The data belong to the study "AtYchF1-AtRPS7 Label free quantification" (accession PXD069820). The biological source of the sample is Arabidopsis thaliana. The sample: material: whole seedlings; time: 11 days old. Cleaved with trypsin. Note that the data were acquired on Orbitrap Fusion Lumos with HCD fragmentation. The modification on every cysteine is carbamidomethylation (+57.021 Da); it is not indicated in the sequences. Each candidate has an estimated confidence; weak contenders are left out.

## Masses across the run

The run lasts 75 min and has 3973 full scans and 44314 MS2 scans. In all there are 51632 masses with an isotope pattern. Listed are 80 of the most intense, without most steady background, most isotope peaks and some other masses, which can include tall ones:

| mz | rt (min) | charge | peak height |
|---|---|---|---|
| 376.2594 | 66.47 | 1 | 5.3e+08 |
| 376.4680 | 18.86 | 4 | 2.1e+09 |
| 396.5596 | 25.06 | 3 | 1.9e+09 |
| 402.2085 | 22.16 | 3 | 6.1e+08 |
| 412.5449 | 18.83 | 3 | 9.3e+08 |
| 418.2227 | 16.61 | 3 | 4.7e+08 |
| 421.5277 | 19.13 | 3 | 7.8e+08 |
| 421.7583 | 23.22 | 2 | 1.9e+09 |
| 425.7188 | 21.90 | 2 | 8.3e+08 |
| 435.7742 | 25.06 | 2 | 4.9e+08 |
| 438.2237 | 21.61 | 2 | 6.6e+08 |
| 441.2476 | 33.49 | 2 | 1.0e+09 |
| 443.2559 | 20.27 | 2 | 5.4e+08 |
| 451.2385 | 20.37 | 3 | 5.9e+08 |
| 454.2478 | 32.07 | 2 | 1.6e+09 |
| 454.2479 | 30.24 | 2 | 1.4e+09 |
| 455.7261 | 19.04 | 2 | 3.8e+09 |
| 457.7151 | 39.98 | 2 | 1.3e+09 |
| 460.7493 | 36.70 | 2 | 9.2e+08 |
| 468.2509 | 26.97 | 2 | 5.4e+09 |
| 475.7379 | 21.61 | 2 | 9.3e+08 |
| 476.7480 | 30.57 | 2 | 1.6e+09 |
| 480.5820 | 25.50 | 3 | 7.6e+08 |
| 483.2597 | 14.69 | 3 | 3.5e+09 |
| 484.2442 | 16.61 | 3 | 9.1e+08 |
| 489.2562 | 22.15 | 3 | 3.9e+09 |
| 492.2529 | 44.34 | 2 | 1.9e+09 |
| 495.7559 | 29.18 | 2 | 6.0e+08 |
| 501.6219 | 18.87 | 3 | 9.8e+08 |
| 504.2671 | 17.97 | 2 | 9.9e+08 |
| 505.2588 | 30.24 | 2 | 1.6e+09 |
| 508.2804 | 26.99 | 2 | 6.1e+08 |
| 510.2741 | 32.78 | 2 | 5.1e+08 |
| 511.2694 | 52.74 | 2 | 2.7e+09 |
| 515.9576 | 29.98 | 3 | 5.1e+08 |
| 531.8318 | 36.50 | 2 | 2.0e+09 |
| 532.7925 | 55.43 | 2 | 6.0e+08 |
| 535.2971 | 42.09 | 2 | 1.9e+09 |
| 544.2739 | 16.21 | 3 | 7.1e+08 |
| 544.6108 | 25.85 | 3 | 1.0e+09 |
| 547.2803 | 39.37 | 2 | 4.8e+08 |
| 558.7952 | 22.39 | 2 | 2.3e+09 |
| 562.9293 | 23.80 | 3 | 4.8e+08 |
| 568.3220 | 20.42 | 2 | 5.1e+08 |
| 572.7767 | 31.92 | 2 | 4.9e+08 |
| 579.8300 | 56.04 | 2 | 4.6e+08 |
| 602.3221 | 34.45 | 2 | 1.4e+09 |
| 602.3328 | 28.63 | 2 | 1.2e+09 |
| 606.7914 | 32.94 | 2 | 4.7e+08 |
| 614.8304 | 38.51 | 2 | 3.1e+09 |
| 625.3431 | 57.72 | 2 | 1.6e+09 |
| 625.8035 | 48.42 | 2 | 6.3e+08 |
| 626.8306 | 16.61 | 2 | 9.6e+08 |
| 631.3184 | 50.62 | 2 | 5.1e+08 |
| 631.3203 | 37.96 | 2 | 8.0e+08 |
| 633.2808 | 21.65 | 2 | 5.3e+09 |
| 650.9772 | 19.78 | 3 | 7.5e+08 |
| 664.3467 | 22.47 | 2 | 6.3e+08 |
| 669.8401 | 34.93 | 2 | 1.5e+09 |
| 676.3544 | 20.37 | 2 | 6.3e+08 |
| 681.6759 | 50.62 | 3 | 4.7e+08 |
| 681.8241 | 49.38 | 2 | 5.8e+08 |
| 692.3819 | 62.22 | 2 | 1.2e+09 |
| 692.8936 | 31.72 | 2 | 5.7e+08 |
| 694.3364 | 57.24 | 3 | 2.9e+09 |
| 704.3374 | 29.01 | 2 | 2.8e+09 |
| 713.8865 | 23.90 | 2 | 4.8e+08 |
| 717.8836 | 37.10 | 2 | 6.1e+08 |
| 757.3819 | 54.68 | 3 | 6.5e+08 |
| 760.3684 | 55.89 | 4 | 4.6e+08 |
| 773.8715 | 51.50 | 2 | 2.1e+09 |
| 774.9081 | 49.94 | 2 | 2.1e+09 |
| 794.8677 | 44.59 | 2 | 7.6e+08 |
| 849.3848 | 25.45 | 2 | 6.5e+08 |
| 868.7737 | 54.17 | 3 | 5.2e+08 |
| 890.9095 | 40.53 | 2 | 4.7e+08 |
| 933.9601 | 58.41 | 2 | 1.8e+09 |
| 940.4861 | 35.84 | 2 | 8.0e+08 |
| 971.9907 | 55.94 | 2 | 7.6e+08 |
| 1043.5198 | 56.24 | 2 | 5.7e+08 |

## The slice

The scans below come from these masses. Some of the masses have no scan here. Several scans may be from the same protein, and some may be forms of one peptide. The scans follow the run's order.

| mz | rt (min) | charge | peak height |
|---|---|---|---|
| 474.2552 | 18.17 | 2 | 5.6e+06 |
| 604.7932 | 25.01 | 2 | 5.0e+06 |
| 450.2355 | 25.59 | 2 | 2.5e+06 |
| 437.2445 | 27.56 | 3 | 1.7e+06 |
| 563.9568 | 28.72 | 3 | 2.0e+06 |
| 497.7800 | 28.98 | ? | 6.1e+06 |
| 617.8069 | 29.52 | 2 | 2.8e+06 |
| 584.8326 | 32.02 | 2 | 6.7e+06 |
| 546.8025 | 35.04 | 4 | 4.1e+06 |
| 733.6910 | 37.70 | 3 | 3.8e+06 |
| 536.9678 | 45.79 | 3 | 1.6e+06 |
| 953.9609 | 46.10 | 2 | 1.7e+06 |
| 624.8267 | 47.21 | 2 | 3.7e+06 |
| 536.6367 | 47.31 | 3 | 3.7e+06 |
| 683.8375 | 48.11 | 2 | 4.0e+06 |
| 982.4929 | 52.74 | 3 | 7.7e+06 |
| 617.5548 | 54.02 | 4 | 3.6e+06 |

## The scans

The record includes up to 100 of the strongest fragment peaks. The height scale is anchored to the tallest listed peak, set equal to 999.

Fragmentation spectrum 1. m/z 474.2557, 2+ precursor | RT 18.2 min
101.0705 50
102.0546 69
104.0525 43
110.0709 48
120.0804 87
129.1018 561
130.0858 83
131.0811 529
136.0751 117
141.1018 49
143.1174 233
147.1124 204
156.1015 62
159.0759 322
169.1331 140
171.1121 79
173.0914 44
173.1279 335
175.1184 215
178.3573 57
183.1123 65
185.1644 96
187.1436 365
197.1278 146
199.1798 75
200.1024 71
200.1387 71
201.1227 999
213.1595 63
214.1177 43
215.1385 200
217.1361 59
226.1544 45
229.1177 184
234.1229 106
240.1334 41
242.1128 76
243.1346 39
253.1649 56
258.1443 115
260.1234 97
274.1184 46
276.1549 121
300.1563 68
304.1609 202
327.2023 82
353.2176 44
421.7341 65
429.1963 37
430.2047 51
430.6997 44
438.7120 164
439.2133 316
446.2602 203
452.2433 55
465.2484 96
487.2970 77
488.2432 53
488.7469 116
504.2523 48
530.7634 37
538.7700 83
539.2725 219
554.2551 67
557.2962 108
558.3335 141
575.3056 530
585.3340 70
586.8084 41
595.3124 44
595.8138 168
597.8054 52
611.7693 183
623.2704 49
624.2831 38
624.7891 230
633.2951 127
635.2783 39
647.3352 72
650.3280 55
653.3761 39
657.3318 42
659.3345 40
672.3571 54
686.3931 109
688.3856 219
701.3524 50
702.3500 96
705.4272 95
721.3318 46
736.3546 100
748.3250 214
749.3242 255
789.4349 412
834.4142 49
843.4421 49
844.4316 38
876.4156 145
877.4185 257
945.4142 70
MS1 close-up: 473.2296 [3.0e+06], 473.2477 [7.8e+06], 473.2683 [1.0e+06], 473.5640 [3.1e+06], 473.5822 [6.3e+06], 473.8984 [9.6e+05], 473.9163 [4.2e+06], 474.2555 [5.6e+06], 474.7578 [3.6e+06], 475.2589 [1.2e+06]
Candidate sequences:
1. SATIEGIEK (confident, 99%)
Annotation: 147.1124 y1; 276.1549 y2; 446.2602 y4; 575.3056 y5; 688.3856 y6; 789.4349 y7; 159.0759 b2; 260.1234 b3; 672.3571 b7; 129.1018 y1-H2O; 130.0858 y1-NH3; 258.1443 y2-H2O; 557.2962 y5-H2O; 843.4421 y8-NH3; 421.7341 y8-H2O^2; 242.1128 b3-H2O; 131.0811 a2; 465.2484 parent-H2O^2; 300.1563 int(IEG); 429.1963 int(EGIE); 102.0546 imm. E
Looks chimeric with: DIITVKDEQNSR (3+, m/z 473.25): 175.1184 y1; 229.1177 b2; 504.2523 y4; 633.2951 y5; 748.3250 y6; 876.4156 y7

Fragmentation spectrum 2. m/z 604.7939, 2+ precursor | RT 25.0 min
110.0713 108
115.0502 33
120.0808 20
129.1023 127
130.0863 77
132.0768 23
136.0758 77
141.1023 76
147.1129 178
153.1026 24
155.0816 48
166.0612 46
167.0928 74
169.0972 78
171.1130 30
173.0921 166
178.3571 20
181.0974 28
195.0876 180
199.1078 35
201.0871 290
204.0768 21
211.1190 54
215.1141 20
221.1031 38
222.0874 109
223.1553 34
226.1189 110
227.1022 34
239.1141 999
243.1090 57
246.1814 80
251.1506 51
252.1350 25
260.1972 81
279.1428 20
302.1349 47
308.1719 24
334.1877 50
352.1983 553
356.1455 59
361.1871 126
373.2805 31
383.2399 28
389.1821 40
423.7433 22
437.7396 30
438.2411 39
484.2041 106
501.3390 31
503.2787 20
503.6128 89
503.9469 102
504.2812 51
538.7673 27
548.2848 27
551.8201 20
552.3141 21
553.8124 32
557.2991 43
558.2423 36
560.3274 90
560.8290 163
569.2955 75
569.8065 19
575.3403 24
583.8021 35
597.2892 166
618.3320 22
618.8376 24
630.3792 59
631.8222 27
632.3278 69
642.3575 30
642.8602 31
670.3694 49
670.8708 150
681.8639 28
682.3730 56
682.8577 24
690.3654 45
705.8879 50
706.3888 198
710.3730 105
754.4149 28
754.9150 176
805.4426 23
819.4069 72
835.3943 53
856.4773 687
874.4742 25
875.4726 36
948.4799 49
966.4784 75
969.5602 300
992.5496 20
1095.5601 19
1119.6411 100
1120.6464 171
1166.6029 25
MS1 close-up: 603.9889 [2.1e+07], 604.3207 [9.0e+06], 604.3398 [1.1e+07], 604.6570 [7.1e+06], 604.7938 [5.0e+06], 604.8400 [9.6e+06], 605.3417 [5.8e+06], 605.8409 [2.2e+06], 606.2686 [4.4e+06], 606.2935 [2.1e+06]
Candidate sequences:
1. GGQFEDSEVLK (fairly confident, 90%)
Annotation: 147.1129 y1; 260.1972 y2; 575.3403 y5; 690.3654 y6; 819.4069 y7; 966.4784 y8; 115.0502 b2; 243.1090 b3; 129.1023 y1-H2O; 130.0863 y1-NH3; 538.7673 y9-H2O^2; 215.1141 a3; 120.0808 imm. F

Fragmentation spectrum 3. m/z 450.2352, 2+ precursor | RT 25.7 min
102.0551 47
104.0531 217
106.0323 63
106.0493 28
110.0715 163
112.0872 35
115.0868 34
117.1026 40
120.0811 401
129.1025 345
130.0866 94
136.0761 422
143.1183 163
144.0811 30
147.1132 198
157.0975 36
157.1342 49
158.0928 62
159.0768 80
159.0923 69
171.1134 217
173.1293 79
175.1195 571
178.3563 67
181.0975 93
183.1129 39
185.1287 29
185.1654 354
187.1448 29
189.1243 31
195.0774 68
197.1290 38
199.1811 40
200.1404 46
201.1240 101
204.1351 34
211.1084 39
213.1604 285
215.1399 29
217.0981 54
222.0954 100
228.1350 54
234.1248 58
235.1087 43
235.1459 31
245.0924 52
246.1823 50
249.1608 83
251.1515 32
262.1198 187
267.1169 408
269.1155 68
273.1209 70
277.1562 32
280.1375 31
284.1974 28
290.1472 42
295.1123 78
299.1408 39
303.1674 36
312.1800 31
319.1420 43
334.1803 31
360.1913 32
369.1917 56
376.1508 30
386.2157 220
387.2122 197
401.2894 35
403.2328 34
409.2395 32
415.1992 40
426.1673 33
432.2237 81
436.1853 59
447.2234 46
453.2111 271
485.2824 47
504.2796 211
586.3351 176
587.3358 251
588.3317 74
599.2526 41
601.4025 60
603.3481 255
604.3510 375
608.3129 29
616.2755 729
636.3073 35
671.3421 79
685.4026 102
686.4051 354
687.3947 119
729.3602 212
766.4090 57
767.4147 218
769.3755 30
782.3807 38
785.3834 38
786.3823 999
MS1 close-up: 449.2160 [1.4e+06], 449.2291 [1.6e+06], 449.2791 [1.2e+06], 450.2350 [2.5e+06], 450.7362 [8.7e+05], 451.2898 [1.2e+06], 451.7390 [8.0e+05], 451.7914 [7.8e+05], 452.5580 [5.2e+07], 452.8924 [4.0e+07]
Candidate sequences:
1. IGLYYDR (tentative, 50%)
2. IGIYYDR (tentative, 50%)
The sequence fits with Ile and with Leu.
Annotation, taking the likeliest candidate: 175.1195 y1; 290.1472 y2; 453.2111 y3; 616.2755 y4; 729.3602 y5; 786.3823 y6; 171.1134 b2; 284.1974 b3; 158.0928 y1-NH3; 273.1209 y2-NH3; 436.1853 y3-NH3; 599.2526 y4-NH3; 143.1183 a2; 334.1803 int(GLY); 112.0872 imm. R-NH3; 136.0761 imm. Y

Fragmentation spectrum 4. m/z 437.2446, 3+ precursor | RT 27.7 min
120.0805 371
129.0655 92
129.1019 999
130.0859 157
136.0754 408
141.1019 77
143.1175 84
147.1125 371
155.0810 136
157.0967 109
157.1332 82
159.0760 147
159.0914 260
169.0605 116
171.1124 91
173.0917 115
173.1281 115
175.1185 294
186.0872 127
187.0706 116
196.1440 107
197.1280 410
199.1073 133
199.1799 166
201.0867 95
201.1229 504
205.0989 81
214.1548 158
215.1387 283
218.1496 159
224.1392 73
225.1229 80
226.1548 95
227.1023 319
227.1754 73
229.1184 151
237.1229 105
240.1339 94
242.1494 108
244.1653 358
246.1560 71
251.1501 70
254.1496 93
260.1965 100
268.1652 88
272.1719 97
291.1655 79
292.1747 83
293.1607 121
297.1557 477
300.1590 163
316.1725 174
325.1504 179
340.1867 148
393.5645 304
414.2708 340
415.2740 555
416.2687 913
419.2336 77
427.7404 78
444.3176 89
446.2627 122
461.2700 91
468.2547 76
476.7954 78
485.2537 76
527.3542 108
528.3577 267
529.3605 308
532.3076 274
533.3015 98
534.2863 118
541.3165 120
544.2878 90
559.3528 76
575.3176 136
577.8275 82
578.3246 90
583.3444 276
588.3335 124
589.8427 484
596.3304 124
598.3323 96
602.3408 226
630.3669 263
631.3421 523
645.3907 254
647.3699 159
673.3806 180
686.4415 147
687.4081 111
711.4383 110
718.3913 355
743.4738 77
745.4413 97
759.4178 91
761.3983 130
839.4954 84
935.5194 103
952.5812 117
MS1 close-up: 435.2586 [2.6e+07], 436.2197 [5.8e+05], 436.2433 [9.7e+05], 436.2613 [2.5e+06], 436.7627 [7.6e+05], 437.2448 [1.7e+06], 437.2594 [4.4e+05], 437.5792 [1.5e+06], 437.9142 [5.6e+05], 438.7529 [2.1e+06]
Candidate sequences:
1. MPEIQKPELPK (fairly confident, 90%)
Annotation: 147.1125 y1; 244.1653 y2; 583.3444 y5; 292.1747 y5^2; 711.4383 y6; 839.4954 y7; 952.5812 y8; 476.7954 y8^2; 541.3165 y9^2; 589.8427 y10^2; 393.5645 y10^3; 129.1019 y1-H2O; 130.0859 y1-NH3; 226.1548 y2-H2O; 532.3076 y9-H2O^2

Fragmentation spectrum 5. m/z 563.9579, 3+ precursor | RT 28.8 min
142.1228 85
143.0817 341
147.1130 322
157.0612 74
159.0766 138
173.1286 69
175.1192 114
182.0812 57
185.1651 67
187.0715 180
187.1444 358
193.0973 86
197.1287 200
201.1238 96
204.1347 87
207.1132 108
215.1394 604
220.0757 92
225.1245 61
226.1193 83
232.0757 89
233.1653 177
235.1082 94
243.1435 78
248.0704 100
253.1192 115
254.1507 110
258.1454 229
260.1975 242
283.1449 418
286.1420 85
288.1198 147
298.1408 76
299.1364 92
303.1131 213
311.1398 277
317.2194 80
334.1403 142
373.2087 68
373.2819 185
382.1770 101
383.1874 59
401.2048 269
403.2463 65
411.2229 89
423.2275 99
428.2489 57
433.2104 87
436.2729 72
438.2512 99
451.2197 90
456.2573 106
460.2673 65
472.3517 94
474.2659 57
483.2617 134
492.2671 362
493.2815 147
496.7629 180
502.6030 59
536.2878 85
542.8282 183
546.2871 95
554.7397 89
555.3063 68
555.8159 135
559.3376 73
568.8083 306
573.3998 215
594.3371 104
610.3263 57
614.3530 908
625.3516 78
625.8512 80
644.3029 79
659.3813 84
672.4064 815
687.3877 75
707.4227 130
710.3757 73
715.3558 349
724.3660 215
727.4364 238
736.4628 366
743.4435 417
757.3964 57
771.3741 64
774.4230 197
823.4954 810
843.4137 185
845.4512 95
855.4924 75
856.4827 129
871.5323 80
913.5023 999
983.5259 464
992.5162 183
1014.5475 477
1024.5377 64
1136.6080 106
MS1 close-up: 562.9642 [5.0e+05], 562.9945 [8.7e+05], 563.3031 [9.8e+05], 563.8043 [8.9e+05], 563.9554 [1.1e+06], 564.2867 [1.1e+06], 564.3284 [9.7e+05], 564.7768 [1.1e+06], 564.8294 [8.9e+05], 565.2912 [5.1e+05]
Candidate sequences:
1. EIGGNNIFADGKVEAR (fairly confident, 90%)
Annotation: 175.1192 y1; 474.2659 y4; 659.3813 y6; 774.4230 y7; 845.4512 y8; 423.2275 y8^2; 992.5162 y9; 496.7629 y9^2; 610.3263 y11^2; 724.3660 y14^2; 456.2573 y4-H2O; 757.3964 y7-NH3; 715.3558 y14-H2O^2; 225.1245 b2-H2O; 215.1394 a2

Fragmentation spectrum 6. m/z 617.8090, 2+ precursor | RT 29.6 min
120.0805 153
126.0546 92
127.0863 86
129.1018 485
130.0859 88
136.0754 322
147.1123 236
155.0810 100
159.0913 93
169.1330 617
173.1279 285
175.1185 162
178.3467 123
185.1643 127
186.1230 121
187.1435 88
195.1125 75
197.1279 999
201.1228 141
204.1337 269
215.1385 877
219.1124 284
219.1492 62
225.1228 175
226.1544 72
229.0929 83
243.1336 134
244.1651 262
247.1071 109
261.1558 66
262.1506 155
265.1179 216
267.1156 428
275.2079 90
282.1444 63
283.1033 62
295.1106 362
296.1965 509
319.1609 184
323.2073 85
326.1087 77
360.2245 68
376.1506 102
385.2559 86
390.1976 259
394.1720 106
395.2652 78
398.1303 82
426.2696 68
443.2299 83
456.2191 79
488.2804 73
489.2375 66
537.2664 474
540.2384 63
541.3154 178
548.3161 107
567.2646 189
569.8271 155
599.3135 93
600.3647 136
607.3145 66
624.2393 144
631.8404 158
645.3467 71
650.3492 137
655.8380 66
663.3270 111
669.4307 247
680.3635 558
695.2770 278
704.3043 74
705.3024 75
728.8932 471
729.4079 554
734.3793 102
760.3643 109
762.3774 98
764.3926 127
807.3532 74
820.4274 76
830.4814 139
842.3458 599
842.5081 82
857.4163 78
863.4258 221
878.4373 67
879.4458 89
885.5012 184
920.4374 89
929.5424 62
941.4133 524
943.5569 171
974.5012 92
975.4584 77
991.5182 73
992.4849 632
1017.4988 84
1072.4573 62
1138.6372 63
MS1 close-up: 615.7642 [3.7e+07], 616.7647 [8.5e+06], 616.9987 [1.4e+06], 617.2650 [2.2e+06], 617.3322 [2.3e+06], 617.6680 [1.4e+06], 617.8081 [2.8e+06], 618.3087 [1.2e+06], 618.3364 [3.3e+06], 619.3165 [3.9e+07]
Relative to scan 5, this peptide measures about 455.25 Da lighter. Moved by the same mass: that scan's y6 to 204.1337 (y2 here), y8 to 390.1976 (y4 here), y9 to 537.2664 (y5 here).
Candidate sequences:
1. EIGGNNIFADGK (confident, 99%)
Annotation: 147.1123 y1; 204.1337 y2; 319.1609 y3; 390.1976 y4; 537.2664 y5; 650.3492 y6; 764.3926 y7; 878.4373 y8; 992.4849 y10; 243.1336 b2; 129.1018 y1-H2O; 130.0859 y1-NH3; 186.1230 y2-H2O; 975.4584 y10-NH3; 225.1228 b2-H2O; 282.1444 b3-H2O; 215.1385 a2; 229.0929 int(GGN); 120.0805 imm. F
Looks chimeric with: YMVFACSDSR (2+, m/z 618.26): 175.1185 y1; 262.1506 y2; 295.1106 b2; 624.2393 y5; 695.2770 y6; 842.3458 y7; 941.4133 y8; 1072.4573 y9

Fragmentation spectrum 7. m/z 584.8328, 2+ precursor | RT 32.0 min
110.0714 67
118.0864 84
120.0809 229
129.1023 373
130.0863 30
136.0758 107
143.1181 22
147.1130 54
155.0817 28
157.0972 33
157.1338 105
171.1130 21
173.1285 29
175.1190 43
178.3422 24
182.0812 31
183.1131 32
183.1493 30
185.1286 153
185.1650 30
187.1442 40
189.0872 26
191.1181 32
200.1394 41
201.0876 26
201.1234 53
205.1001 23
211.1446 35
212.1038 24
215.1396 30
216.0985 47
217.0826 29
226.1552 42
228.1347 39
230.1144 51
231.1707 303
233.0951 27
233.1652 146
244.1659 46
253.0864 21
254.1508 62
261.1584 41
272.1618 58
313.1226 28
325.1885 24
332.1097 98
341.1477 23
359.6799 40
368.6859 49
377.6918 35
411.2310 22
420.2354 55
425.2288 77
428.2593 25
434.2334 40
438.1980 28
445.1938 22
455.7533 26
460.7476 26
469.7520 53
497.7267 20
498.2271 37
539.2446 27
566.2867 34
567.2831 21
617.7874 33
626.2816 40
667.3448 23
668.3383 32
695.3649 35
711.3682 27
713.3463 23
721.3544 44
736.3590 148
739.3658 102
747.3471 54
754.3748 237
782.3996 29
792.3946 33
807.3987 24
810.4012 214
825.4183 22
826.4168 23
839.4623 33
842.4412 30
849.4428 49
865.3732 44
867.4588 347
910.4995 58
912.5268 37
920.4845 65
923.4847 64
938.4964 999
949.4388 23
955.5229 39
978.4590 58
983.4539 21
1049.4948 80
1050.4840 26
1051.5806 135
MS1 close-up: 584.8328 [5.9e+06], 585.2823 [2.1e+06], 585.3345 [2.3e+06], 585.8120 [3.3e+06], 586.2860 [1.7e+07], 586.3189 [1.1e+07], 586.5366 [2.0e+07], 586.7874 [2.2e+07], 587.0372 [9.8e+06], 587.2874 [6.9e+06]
Candidate sequences:
1. KPPGGETSIALV (confident, 99%)
Annotation: 118.0864 y1; 231.1707 y2; 226.1552 b2; 667.3448 b7; 754.3748 b8; 377.6918 b8^2; 867.4588 b9; 434.2334 b9^2; 938.4964 b10; 469.7520 b10^2; 1051.5806 b11; 736.3590 b8-H2O; 368.6859 b8-H2O^2; 849.4428 b9-H2O; 425.2288 b9-H2O^2; 920.4845 b10-H2O; 460.7476 b10-H2O^2; 839.4623 a9; 910.4995 a10; 155.0817 int(PG); 157.1338 int(IA-CO); 173.1285 int(SI-CO); 183.1131 int(SI-H2O); 185.1286 int(IA); 189.0872 int(TS); 201.1234 int(SI); 212.1038 int(PGG); 254.1508 int(SIA-H2O); 272.1618 int(SIA); 341.1477 int(PGGE); 438.1980 int(PPGGE); 539.2446 int(PPGGET)

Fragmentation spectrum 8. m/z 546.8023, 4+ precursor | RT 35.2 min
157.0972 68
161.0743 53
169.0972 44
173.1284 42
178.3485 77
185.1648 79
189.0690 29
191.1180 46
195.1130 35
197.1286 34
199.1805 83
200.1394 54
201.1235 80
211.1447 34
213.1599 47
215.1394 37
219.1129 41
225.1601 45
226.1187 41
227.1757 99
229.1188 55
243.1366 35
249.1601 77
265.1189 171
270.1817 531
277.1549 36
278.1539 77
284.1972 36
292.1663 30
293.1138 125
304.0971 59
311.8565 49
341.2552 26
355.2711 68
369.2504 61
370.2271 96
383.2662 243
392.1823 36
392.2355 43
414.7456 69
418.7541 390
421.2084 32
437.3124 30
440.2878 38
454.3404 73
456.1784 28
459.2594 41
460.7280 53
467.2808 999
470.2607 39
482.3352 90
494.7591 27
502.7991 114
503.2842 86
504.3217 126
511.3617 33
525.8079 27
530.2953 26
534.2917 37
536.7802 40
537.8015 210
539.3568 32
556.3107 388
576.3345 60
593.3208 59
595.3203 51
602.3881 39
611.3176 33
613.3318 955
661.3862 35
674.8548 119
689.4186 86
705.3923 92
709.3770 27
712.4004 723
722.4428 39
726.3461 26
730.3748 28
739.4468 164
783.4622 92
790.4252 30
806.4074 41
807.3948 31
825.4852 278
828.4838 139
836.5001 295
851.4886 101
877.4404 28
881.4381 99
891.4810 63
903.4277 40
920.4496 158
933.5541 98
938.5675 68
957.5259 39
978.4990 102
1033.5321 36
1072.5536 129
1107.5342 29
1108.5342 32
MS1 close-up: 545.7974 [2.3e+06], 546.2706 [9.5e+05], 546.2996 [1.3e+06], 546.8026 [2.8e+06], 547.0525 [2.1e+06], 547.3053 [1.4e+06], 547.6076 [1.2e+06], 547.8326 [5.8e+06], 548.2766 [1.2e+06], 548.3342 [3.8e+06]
Candidate sequences:
1. YKEISGQNIFAPPPEIKPR (confident, 99%)
Annotation: 739.4468 y6; 370.2271 y6^2; 836.5001 y7; 418.7541 y7^2; 933.5541 y8; 467.2808 y8^2; 311.8565 y8^3; 502.7991 y9^2; 576.3345 y10^2; 292.1663 b2; 421.2084 b3; 534.2917 b4; 806.4074 b7; 920.4496 b8; 460.7280 b8^2; 1033.5321 b9; 674.8548 b12^2; 903.4277 b8-NH3
Looks chimeric with: YEYLDEPDVLKEK (3+, m/z 547.61): 293.1138 b2; 456.1784 b3; 828.4838 y7; 957.5259 y8; 1072.5536 y9

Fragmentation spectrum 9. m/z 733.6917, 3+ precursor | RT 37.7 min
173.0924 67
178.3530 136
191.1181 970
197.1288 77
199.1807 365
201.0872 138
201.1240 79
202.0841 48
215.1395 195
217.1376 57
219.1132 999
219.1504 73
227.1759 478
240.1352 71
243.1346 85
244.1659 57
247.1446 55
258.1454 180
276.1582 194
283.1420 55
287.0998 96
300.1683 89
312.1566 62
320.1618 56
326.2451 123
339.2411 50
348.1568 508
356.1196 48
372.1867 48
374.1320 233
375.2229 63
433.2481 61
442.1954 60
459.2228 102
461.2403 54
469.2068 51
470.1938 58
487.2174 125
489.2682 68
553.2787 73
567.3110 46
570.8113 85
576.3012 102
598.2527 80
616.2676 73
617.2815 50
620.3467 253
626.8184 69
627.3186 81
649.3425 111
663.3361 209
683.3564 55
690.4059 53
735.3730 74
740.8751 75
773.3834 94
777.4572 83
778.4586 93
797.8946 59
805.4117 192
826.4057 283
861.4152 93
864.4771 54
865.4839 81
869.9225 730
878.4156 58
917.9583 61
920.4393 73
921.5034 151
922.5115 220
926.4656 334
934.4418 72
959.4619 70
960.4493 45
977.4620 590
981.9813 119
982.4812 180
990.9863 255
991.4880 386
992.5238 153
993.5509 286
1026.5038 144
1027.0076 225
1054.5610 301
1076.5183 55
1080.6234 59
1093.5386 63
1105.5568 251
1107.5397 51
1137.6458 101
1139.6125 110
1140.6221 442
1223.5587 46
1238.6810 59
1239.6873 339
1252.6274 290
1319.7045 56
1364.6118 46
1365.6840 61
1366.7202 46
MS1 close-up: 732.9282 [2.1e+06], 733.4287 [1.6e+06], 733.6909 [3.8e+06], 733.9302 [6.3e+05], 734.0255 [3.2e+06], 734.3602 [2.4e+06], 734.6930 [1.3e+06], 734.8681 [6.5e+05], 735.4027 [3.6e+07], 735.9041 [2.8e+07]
Candidate sequences:
1. FAELSGNDIFKGDAASSNVEK (confident, 99%)
Annotation: 276.1582 y2; 375.2229 y3; 489.2682 y4; 576.3012 y5; 663.3361 y6; 805.4117 y8; 920.4393 y9; 977.4620 y10; 1105.5568 y11; 553.2787 y11^2; 1252.6274 y12; 626.8184 y12^2; 683.3564 y13^2; 740.8751 y14^2; 797.8946 y15^2; 826.4057 y16^2; 869.9225 y17^2; 926.4656 y18^2; 990.9863 y19^2; 1026.5038 y20^2; 219.1132 b2; 348.1568 b3; 461.2403 b4; 258.1454 y2-H2O; 959.4619 y10-H2O; 861.4152 y17-NH3^2; 917.9583 y18-NH3^2; 981.9813 y19-H2O^2; 982.4812 y19-NH3^2; 1076.5183 b10-H2O; 191.1181 a2; 320.1618 a3; 433.2481 a4; 173.0924 int(AE-CO); 201.0872 int(AE); 201.1240 int(LS); 202.0841 int(SN); 215.1395 int(EL-CO); 243.1346 int(EL); 287.0998 int(GND); 374.1320 int(SGND); 627.3186 y12^2 iso1; 991.4880 y19^2 iso1; 1027.0076 y20^2 iso1
Looks chimeric with: IIVFAGSPIKYEK (2+, m/z 732.93): 227.1759 b2; 326.2451 b3; 777.4572 y6; 1139.6125 y10; 1238.6810 y11

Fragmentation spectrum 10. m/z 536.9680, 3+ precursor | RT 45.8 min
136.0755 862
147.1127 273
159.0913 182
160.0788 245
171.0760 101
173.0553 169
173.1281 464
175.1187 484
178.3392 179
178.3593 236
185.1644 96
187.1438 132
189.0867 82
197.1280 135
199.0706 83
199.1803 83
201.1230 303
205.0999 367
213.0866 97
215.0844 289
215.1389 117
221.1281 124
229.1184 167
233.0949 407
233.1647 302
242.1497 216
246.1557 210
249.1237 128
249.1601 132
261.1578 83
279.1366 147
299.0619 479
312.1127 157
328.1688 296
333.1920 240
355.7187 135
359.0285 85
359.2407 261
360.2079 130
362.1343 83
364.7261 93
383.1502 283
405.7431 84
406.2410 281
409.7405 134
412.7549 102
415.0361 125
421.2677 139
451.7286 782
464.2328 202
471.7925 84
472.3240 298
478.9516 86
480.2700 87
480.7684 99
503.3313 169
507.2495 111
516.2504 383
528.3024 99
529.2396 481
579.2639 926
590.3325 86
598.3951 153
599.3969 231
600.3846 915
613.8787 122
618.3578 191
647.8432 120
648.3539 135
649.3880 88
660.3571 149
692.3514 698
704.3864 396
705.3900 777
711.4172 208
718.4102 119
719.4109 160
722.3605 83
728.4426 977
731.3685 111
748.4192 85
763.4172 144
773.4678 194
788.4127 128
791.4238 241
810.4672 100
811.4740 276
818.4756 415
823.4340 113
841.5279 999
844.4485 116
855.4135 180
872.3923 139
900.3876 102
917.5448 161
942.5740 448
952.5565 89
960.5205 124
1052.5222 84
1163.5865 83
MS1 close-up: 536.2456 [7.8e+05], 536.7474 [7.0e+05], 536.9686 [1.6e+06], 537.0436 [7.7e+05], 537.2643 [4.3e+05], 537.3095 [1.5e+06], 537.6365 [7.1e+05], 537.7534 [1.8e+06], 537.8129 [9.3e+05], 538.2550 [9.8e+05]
Candidate sequences:
1. [Carbamyl]-MHAPVLVLSDSLKR (leaning, 80%)
Annotation: 175.1187 y1; 503.3313 y4; 618.3578 y5; 705.3900 y6; 818.4756 y7; 409.7405 y7^2; 917.5448 y8; 613.8787 y11^2; 478.9516 y13^3; 312.1127 b2; 383.1502 b3; 692.3514 b6; 791.4238 b7

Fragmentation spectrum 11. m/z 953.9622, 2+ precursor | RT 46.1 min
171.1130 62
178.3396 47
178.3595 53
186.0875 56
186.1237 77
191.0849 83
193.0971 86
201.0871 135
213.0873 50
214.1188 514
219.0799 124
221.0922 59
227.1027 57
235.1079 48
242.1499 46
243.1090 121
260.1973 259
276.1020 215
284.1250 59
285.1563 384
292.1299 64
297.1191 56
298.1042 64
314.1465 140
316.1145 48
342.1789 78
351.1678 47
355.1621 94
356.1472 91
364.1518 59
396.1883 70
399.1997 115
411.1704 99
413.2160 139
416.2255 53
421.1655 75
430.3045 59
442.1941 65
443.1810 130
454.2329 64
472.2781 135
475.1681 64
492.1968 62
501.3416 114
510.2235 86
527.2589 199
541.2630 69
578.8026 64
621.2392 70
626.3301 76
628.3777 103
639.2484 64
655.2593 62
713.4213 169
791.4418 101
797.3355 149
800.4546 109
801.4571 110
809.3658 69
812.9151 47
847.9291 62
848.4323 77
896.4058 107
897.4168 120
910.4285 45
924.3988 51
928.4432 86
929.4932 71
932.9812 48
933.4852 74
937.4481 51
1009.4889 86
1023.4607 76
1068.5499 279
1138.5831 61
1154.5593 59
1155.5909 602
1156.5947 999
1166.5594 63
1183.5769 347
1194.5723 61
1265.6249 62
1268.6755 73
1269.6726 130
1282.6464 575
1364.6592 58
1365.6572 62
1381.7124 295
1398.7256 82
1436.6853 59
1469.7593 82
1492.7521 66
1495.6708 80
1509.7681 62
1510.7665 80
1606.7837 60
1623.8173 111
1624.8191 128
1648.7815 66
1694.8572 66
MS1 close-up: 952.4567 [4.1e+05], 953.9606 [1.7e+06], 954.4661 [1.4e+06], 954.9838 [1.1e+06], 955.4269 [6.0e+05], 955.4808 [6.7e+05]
Candidate sequences:
1. SMGYAELPEESPDAAVLK (confident, 99%)
Annotation: 260.1973 y2; 430.3045 y4; 501.3416 y5; 713.4213 y7; 800.4546 y8; 929.4932 y9; 1155.5909 y11; 1268.6755 y12; 219.0799 b2; 276.1020 b3; 639.2484 b6; 626.3301 y12-NH3^2; 492.1968 b5-H2O; 621.2392 b6-H2O; 191.0849 a2; 801.4571 y8 iso1

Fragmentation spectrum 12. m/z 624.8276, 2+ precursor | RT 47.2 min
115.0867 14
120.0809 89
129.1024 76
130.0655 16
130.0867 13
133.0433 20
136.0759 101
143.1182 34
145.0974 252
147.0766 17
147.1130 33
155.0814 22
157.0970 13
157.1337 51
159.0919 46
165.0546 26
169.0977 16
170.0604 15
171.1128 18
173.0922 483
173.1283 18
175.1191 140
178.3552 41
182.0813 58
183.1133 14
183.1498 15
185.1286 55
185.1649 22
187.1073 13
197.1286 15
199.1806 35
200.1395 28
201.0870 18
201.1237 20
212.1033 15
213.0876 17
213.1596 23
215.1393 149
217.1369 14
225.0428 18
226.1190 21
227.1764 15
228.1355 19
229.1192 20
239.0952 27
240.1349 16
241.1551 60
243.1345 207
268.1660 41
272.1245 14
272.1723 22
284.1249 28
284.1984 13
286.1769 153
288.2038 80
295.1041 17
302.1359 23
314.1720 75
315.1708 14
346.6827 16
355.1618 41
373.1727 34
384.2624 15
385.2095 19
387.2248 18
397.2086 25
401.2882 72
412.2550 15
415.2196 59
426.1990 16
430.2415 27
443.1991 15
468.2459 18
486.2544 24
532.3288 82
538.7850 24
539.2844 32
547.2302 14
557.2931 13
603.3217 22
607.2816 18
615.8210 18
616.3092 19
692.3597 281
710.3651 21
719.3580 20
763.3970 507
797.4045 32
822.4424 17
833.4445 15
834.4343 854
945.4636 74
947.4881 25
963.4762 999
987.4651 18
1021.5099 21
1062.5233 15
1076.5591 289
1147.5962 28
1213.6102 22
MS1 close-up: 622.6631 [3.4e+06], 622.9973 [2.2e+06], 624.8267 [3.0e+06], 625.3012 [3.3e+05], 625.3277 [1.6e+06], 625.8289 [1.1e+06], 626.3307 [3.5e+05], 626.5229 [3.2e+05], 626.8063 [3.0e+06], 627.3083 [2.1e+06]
Candidate sequences:
1. TAIEAACMLLR (confident, 99%)
Annotation: 175.1191 y1; 288.2038 y2; 401.2882 y3; 532.3288 y4; 692.3597 y5; 346.6827 y5^2; 763.3970 y6; 834.4343 y7; 963.4762 y8; 1076.5591 y9; 538.7850 y9^2; 1147.5962 y10; 173.0922 b2; 286.1769 b3; 415.2196 b4; 486.2544 b5; 557.2931 b6; 384.2624 y3-NH3; 945.4636 y8-H2O; 155.0814 b2-H2O; 268.1660 b3-H2O; 397.2086 b4-H2O; 468.2459 b5-H2O; 539.2844 b6-H2O; 145.0974 a2; 387.2248 a4; 615.8210 parent-H2O^2; 616.3092 parent-NH3^2; 157.1337 int(AI-CO); 185.1286 int(AI); 199.1806 int(LL-CO); 201.0870 int(EA); 215.1393 int(IE-CO); 227.1764 int(LL); 243.1345 int(IE); 272.1245 int(EAA); 314.1720 int(AIE); 385.2095 int(AIEA); 133.0433 imm. C(cam)

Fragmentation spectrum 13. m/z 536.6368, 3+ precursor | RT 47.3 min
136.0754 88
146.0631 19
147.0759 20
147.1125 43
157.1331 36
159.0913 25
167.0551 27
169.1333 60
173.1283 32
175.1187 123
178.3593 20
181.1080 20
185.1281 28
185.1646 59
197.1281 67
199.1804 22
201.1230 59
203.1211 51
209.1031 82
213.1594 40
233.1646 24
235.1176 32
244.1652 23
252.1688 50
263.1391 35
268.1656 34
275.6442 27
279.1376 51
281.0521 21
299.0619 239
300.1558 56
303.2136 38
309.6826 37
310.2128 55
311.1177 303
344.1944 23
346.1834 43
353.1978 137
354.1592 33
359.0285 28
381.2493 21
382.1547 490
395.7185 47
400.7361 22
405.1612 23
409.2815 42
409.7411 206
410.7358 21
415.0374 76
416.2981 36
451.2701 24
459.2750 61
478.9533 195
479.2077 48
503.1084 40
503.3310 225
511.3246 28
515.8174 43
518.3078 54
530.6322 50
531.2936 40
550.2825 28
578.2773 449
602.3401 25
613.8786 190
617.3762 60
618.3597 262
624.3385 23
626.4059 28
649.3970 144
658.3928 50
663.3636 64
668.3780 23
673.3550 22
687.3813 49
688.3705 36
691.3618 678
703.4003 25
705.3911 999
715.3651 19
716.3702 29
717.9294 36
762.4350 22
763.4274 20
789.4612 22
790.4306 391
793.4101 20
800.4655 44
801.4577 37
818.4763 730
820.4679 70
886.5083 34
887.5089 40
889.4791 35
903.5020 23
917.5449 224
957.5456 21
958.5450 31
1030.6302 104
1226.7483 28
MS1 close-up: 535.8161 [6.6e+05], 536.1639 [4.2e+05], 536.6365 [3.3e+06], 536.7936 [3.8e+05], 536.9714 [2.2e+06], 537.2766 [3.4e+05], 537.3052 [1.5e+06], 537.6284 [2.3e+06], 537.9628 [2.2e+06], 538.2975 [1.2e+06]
Candidate sequences:
1. [Acetyl]-MHAPVLVLSDSLKR (confident, 99%)
Annotation: 175.1187 y1; 303.2136 y2; 416.2981 y3; 503.3310 y4; 252.1688 y4^2; 618.3597 y5; 309.6826 y5^2; 705.3911 y6; 353.1978 y6^2; 818.4763 y7; 409.7411 y7^2; 917.5449 y8; 459.2750 y8^2; 1030.6302 y9; 515.8174 y9^2; 1226.7483 y11; 613.8786 y11^2; 649.3970 y12^2; 717.9294 y13^2; 478.9533 y13^3; 311.1177 b2; 382.1547 b3; 479.2077 b4; 578.2773 b5; 691.3618 b6; 346.1834 b6^2; 790.4306 b7; 395.7185 b7^2; 687.3813 y6-H2O; 688.3705 y6-NH3; 344.1944 y6-H2O^2; 800.4655 y7-H2O; 400.7361 y7-H2O^2; 673.3550 b6-H2O; 146.0631 a1; 354.1592 a3; 550.2825 a5; 663.3636 a6; 762.4350 a7; 530.6322 parent-H2O^3; 169.1333 int(PV-CO); 173.1283 int(LS-CO); 181.1080 int(HA-CO); 185.1646 int(VL-CO); 197.1281 int(PV); 201.1230 int(LS); 209.1031 int(HA); 213.1594 int(VL); 268.1656 int(APV); 310.2128 int(PVL); 381.2493 int(APVL); 409.2815 int(PVLV)

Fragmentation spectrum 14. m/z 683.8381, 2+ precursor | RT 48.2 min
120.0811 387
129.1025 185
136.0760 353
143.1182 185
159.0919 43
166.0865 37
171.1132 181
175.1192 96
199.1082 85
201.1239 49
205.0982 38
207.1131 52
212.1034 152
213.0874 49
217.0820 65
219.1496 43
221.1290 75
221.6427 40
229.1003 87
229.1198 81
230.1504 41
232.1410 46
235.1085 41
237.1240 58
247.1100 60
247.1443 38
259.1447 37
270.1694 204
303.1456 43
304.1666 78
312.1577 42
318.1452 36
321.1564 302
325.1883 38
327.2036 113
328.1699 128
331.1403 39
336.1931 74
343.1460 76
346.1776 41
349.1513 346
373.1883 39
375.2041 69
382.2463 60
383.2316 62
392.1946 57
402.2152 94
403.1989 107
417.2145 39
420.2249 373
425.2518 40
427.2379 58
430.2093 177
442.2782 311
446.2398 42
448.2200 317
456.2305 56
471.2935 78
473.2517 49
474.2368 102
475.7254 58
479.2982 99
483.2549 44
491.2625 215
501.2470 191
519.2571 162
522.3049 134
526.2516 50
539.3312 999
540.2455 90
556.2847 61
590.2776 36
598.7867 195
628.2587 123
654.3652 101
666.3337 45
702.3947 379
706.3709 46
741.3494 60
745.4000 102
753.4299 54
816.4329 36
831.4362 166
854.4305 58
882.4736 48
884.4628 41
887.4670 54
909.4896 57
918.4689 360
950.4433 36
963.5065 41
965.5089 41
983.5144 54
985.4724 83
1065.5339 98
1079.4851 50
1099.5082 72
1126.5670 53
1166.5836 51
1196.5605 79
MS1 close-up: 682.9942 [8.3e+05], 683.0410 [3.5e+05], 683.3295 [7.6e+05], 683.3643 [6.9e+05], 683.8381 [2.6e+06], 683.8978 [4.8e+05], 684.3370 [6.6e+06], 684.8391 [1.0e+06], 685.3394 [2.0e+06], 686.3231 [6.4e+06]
Candidate sequences:
1. GIPNMLLHEDEV (fairly confident, 90%)
Annotation: 628.2587 y5; 741.3494 y6; 854.4305 y7; 985.4724 y8; 1099.5082 y9; 1196.5605 y10; 598.7867 y10^2; 171.1132 b2; 229.1198 y2-H2O; 590.2776 y10-NH3^2; 143.1182 a2

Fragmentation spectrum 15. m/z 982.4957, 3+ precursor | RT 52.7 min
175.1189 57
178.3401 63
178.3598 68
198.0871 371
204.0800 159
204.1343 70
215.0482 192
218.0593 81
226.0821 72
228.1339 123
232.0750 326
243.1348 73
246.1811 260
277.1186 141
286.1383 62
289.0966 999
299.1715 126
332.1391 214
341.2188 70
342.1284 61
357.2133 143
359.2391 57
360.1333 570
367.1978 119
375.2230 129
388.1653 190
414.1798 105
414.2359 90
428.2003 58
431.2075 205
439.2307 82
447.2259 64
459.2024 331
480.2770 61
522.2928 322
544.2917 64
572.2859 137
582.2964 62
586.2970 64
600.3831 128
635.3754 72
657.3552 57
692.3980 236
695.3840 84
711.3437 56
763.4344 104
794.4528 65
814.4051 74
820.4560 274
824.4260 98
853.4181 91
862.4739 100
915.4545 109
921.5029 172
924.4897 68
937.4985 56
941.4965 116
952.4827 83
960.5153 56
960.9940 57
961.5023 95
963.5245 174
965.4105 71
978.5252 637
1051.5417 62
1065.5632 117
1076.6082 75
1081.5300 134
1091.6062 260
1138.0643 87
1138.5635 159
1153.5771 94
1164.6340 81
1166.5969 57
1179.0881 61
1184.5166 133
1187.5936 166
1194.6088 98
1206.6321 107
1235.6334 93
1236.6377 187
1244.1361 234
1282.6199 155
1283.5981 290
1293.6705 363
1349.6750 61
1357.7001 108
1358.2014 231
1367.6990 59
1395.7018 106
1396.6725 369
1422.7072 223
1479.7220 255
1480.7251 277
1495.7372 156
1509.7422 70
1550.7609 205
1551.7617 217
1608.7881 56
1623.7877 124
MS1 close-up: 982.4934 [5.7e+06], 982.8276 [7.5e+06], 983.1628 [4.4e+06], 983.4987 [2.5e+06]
Candidate sequences:
1. ACGAVIVNRPDELQESDIGTGAGLFEVK (confident, 99%)
Annotation: 246.1811 y2; 375.2230 y3; 522.2928 y4; 635.3754 y5; 692.3980 y6; 763.4344 y7; 820.4560 y8; 921.5029 y9; 978.5252 y10; 1091.6062 y11; 1206.6321 y12; 1293.6705 y13; 1422.7072 y14; 1550.7609 y15; 1138.0643 y21^2; 1187.5936 y22^2; 1244.1361 y23^2; 1357.7001 y26^2; 232.0750 b2; 289.0966 b3; 360.1333 b4; 459.2024 b5; 572.2859 b6; 941.4965 b9; 1153.5771 b11; 1282.6199 b12; 1395.7018 b13; 357.2133 y3-H2O; 960.5153 y10-H2O; 961.5023 y10-NH3; 1179.0881 y22-NH3^2; 1235.6334 y23-NH3^2; 204.0800 a2; 332.1391 a4; 431.2075 a5; 544.2917 a6; 218.0593 int(CG); 228.1339 int(GAV); 243.1348 int(EL); 277.1186 int(FE); 286.1383 int(DIG); 299.1715 int(GAGL); 341.2188 int(GAVI); 342.1284 int(PDE); 388.1653 int(CGAV); 447.2259 int(GLFE); 1138.5635 y21^2 iso1; 1358.2014 y26^2 iso1; 1551.7617 y15 iso1

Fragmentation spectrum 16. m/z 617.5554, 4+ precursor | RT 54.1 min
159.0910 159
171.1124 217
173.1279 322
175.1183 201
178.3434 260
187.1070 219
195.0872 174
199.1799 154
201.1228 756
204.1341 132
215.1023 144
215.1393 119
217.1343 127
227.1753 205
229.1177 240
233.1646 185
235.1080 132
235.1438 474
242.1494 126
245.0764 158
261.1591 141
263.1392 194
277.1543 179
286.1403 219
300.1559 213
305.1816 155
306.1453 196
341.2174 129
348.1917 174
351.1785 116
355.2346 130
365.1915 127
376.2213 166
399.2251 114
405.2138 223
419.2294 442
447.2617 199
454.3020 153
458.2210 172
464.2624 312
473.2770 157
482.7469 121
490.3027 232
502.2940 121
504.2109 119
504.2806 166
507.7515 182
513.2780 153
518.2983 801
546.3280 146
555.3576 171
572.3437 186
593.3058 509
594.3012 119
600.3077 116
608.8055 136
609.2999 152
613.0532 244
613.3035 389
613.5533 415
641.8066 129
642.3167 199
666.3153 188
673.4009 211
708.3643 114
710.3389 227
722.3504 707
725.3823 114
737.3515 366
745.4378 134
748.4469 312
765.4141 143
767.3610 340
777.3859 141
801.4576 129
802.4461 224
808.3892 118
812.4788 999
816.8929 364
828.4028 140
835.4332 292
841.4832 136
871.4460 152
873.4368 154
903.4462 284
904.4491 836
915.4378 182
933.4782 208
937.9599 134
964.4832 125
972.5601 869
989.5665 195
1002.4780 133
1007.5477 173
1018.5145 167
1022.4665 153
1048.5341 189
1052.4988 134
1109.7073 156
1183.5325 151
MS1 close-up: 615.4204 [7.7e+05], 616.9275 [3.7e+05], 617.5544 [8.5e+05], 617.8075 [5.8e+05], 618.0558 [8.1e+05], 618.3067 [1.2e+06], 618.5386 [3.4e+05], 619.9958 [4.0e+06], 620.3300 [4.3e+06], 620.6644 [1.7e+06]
Candidate sequences:
1. HGLGVEEIVNHVMHSWEHATGK (confident, 99%)
Annotation: 204.1341 y2; 305.1816 y3; 376.2213 y4; 513.2780 y5; 642.3167 y6; 828.4028 y7; 915.4378 y8; 458.2210 y8^2; 1052.4988 y9; 1183.5325 y10; 641.8066 y11^2; 710.3389 y12^2; 767.3610 y13^2; 816.8929 y14^2; 873.4368 y15^2; 937.9599 y16^2; 1002.4780 y17^2; 777.3859 y21^3; 195.0872 b2; 365.1915 b4; 464.2624 b5; 593.3058 b6; 722.3504 b7; 835.4332 b8; 1048.5341 b10; 708.3643 b13^2; 609.2999 b16^3; 187.1070 y2-NH3; 808.3892 y14-NH3^2; 904.4491 b16-H2O^2; 613.0532 parent-H2O^4; 613.3035 parent-NH3^4; 286.1403 int(GVE); 351.1785 int(VNH); 399.2251 int(LGVE); 159.0910 imm. W; 613.5533 parent-NH3^4 iso1

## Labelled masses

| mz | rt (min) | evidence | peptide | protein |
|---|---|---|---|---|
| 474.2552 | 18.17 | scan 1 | SATIEGIEK | CCT3 |
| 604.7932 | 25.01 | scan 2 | GGQFEDSEVLK | CCT3 |
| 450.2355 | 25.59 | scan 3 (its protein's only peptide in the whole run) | IGLYYDR (I or L uncertain) | NHL10 (or a close relative) (rests on one peptide) |
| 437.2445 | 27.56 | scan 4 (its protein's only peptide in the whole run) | MPEIQKPELPK | PELPK1 (rests on one peptide) |
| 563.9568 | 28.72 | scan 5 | EIGGNNIFADGKVEAR | N-lysine methyltransferase (F4IA48) |
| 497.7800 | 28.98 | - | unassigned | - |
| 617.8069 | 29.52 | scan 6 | EIGGNNIFADGK | N-lysine methyltransferase (F4IA48) |
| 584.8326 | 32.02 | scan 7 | KPPGGETSIALV | N-lysine methyltransferase (F4IA48) |
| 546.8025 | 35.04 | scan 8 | YKEISGQNIFAPPPEIKPR | N-lysine methyltransferase (F4IA48) |
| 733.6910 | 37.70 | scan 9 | FAELSGNDIFKGDAASSNVEK | N-lysine methyltransferase (F4IA48) |
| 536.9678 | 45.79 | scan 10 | [Carbamyl]-MHAPVLVLSDSLKR (uncertain) | CCT3, if the peptide is right |
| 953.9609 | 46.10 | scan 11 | SMGYAELPEESPDAAVLK | TRM112A |
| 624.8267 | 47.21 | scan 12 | TAIEAACMLLR | CCT3 |
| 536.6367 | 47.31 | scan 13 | [Acetyl]-MHAPVLVLSDSLKR | CCT3 |
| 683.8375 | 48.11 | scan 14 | GIPNMLLHEDEV | TRM112A (or a close relative) |
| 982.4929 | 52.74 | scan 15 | ACGAVIVNRPDELQESDIGTGAGLFEVK | CCT3 |
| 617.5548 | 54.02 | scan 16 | HGLGVEEIVNHVMHSWEHATGK | Urease accessory protein G (A0A7G2EHD2) |

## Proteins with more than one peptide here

- Scans 1, 2, 12, 13 and 15: 5 peptides of T-complex protein 1 subunit gamma (CCT3, Q84WV1). These scans cover residues 1-14, 205-215, 326-353, 426-434 and 508-518 of its 555 residues. Scan 10 may belong here too.
- Scans 5, 6, 7, 8 and 9: 5 peptides of N-lysine methyltransferase (At1g78150, F4IA48). These scans cover residues 183-201, 240-260, 269-284 and 292-303 of its 303 residues.
- Scans 11 and 14: 2 peptides of Multifunctional methyltransferase subunit TRM112 homolog A (TRM112A, Q8LFJ5). These scans cover residues 59-76 and 113-124 of its 124 residues. 1 of the peptides could also come from a close relative.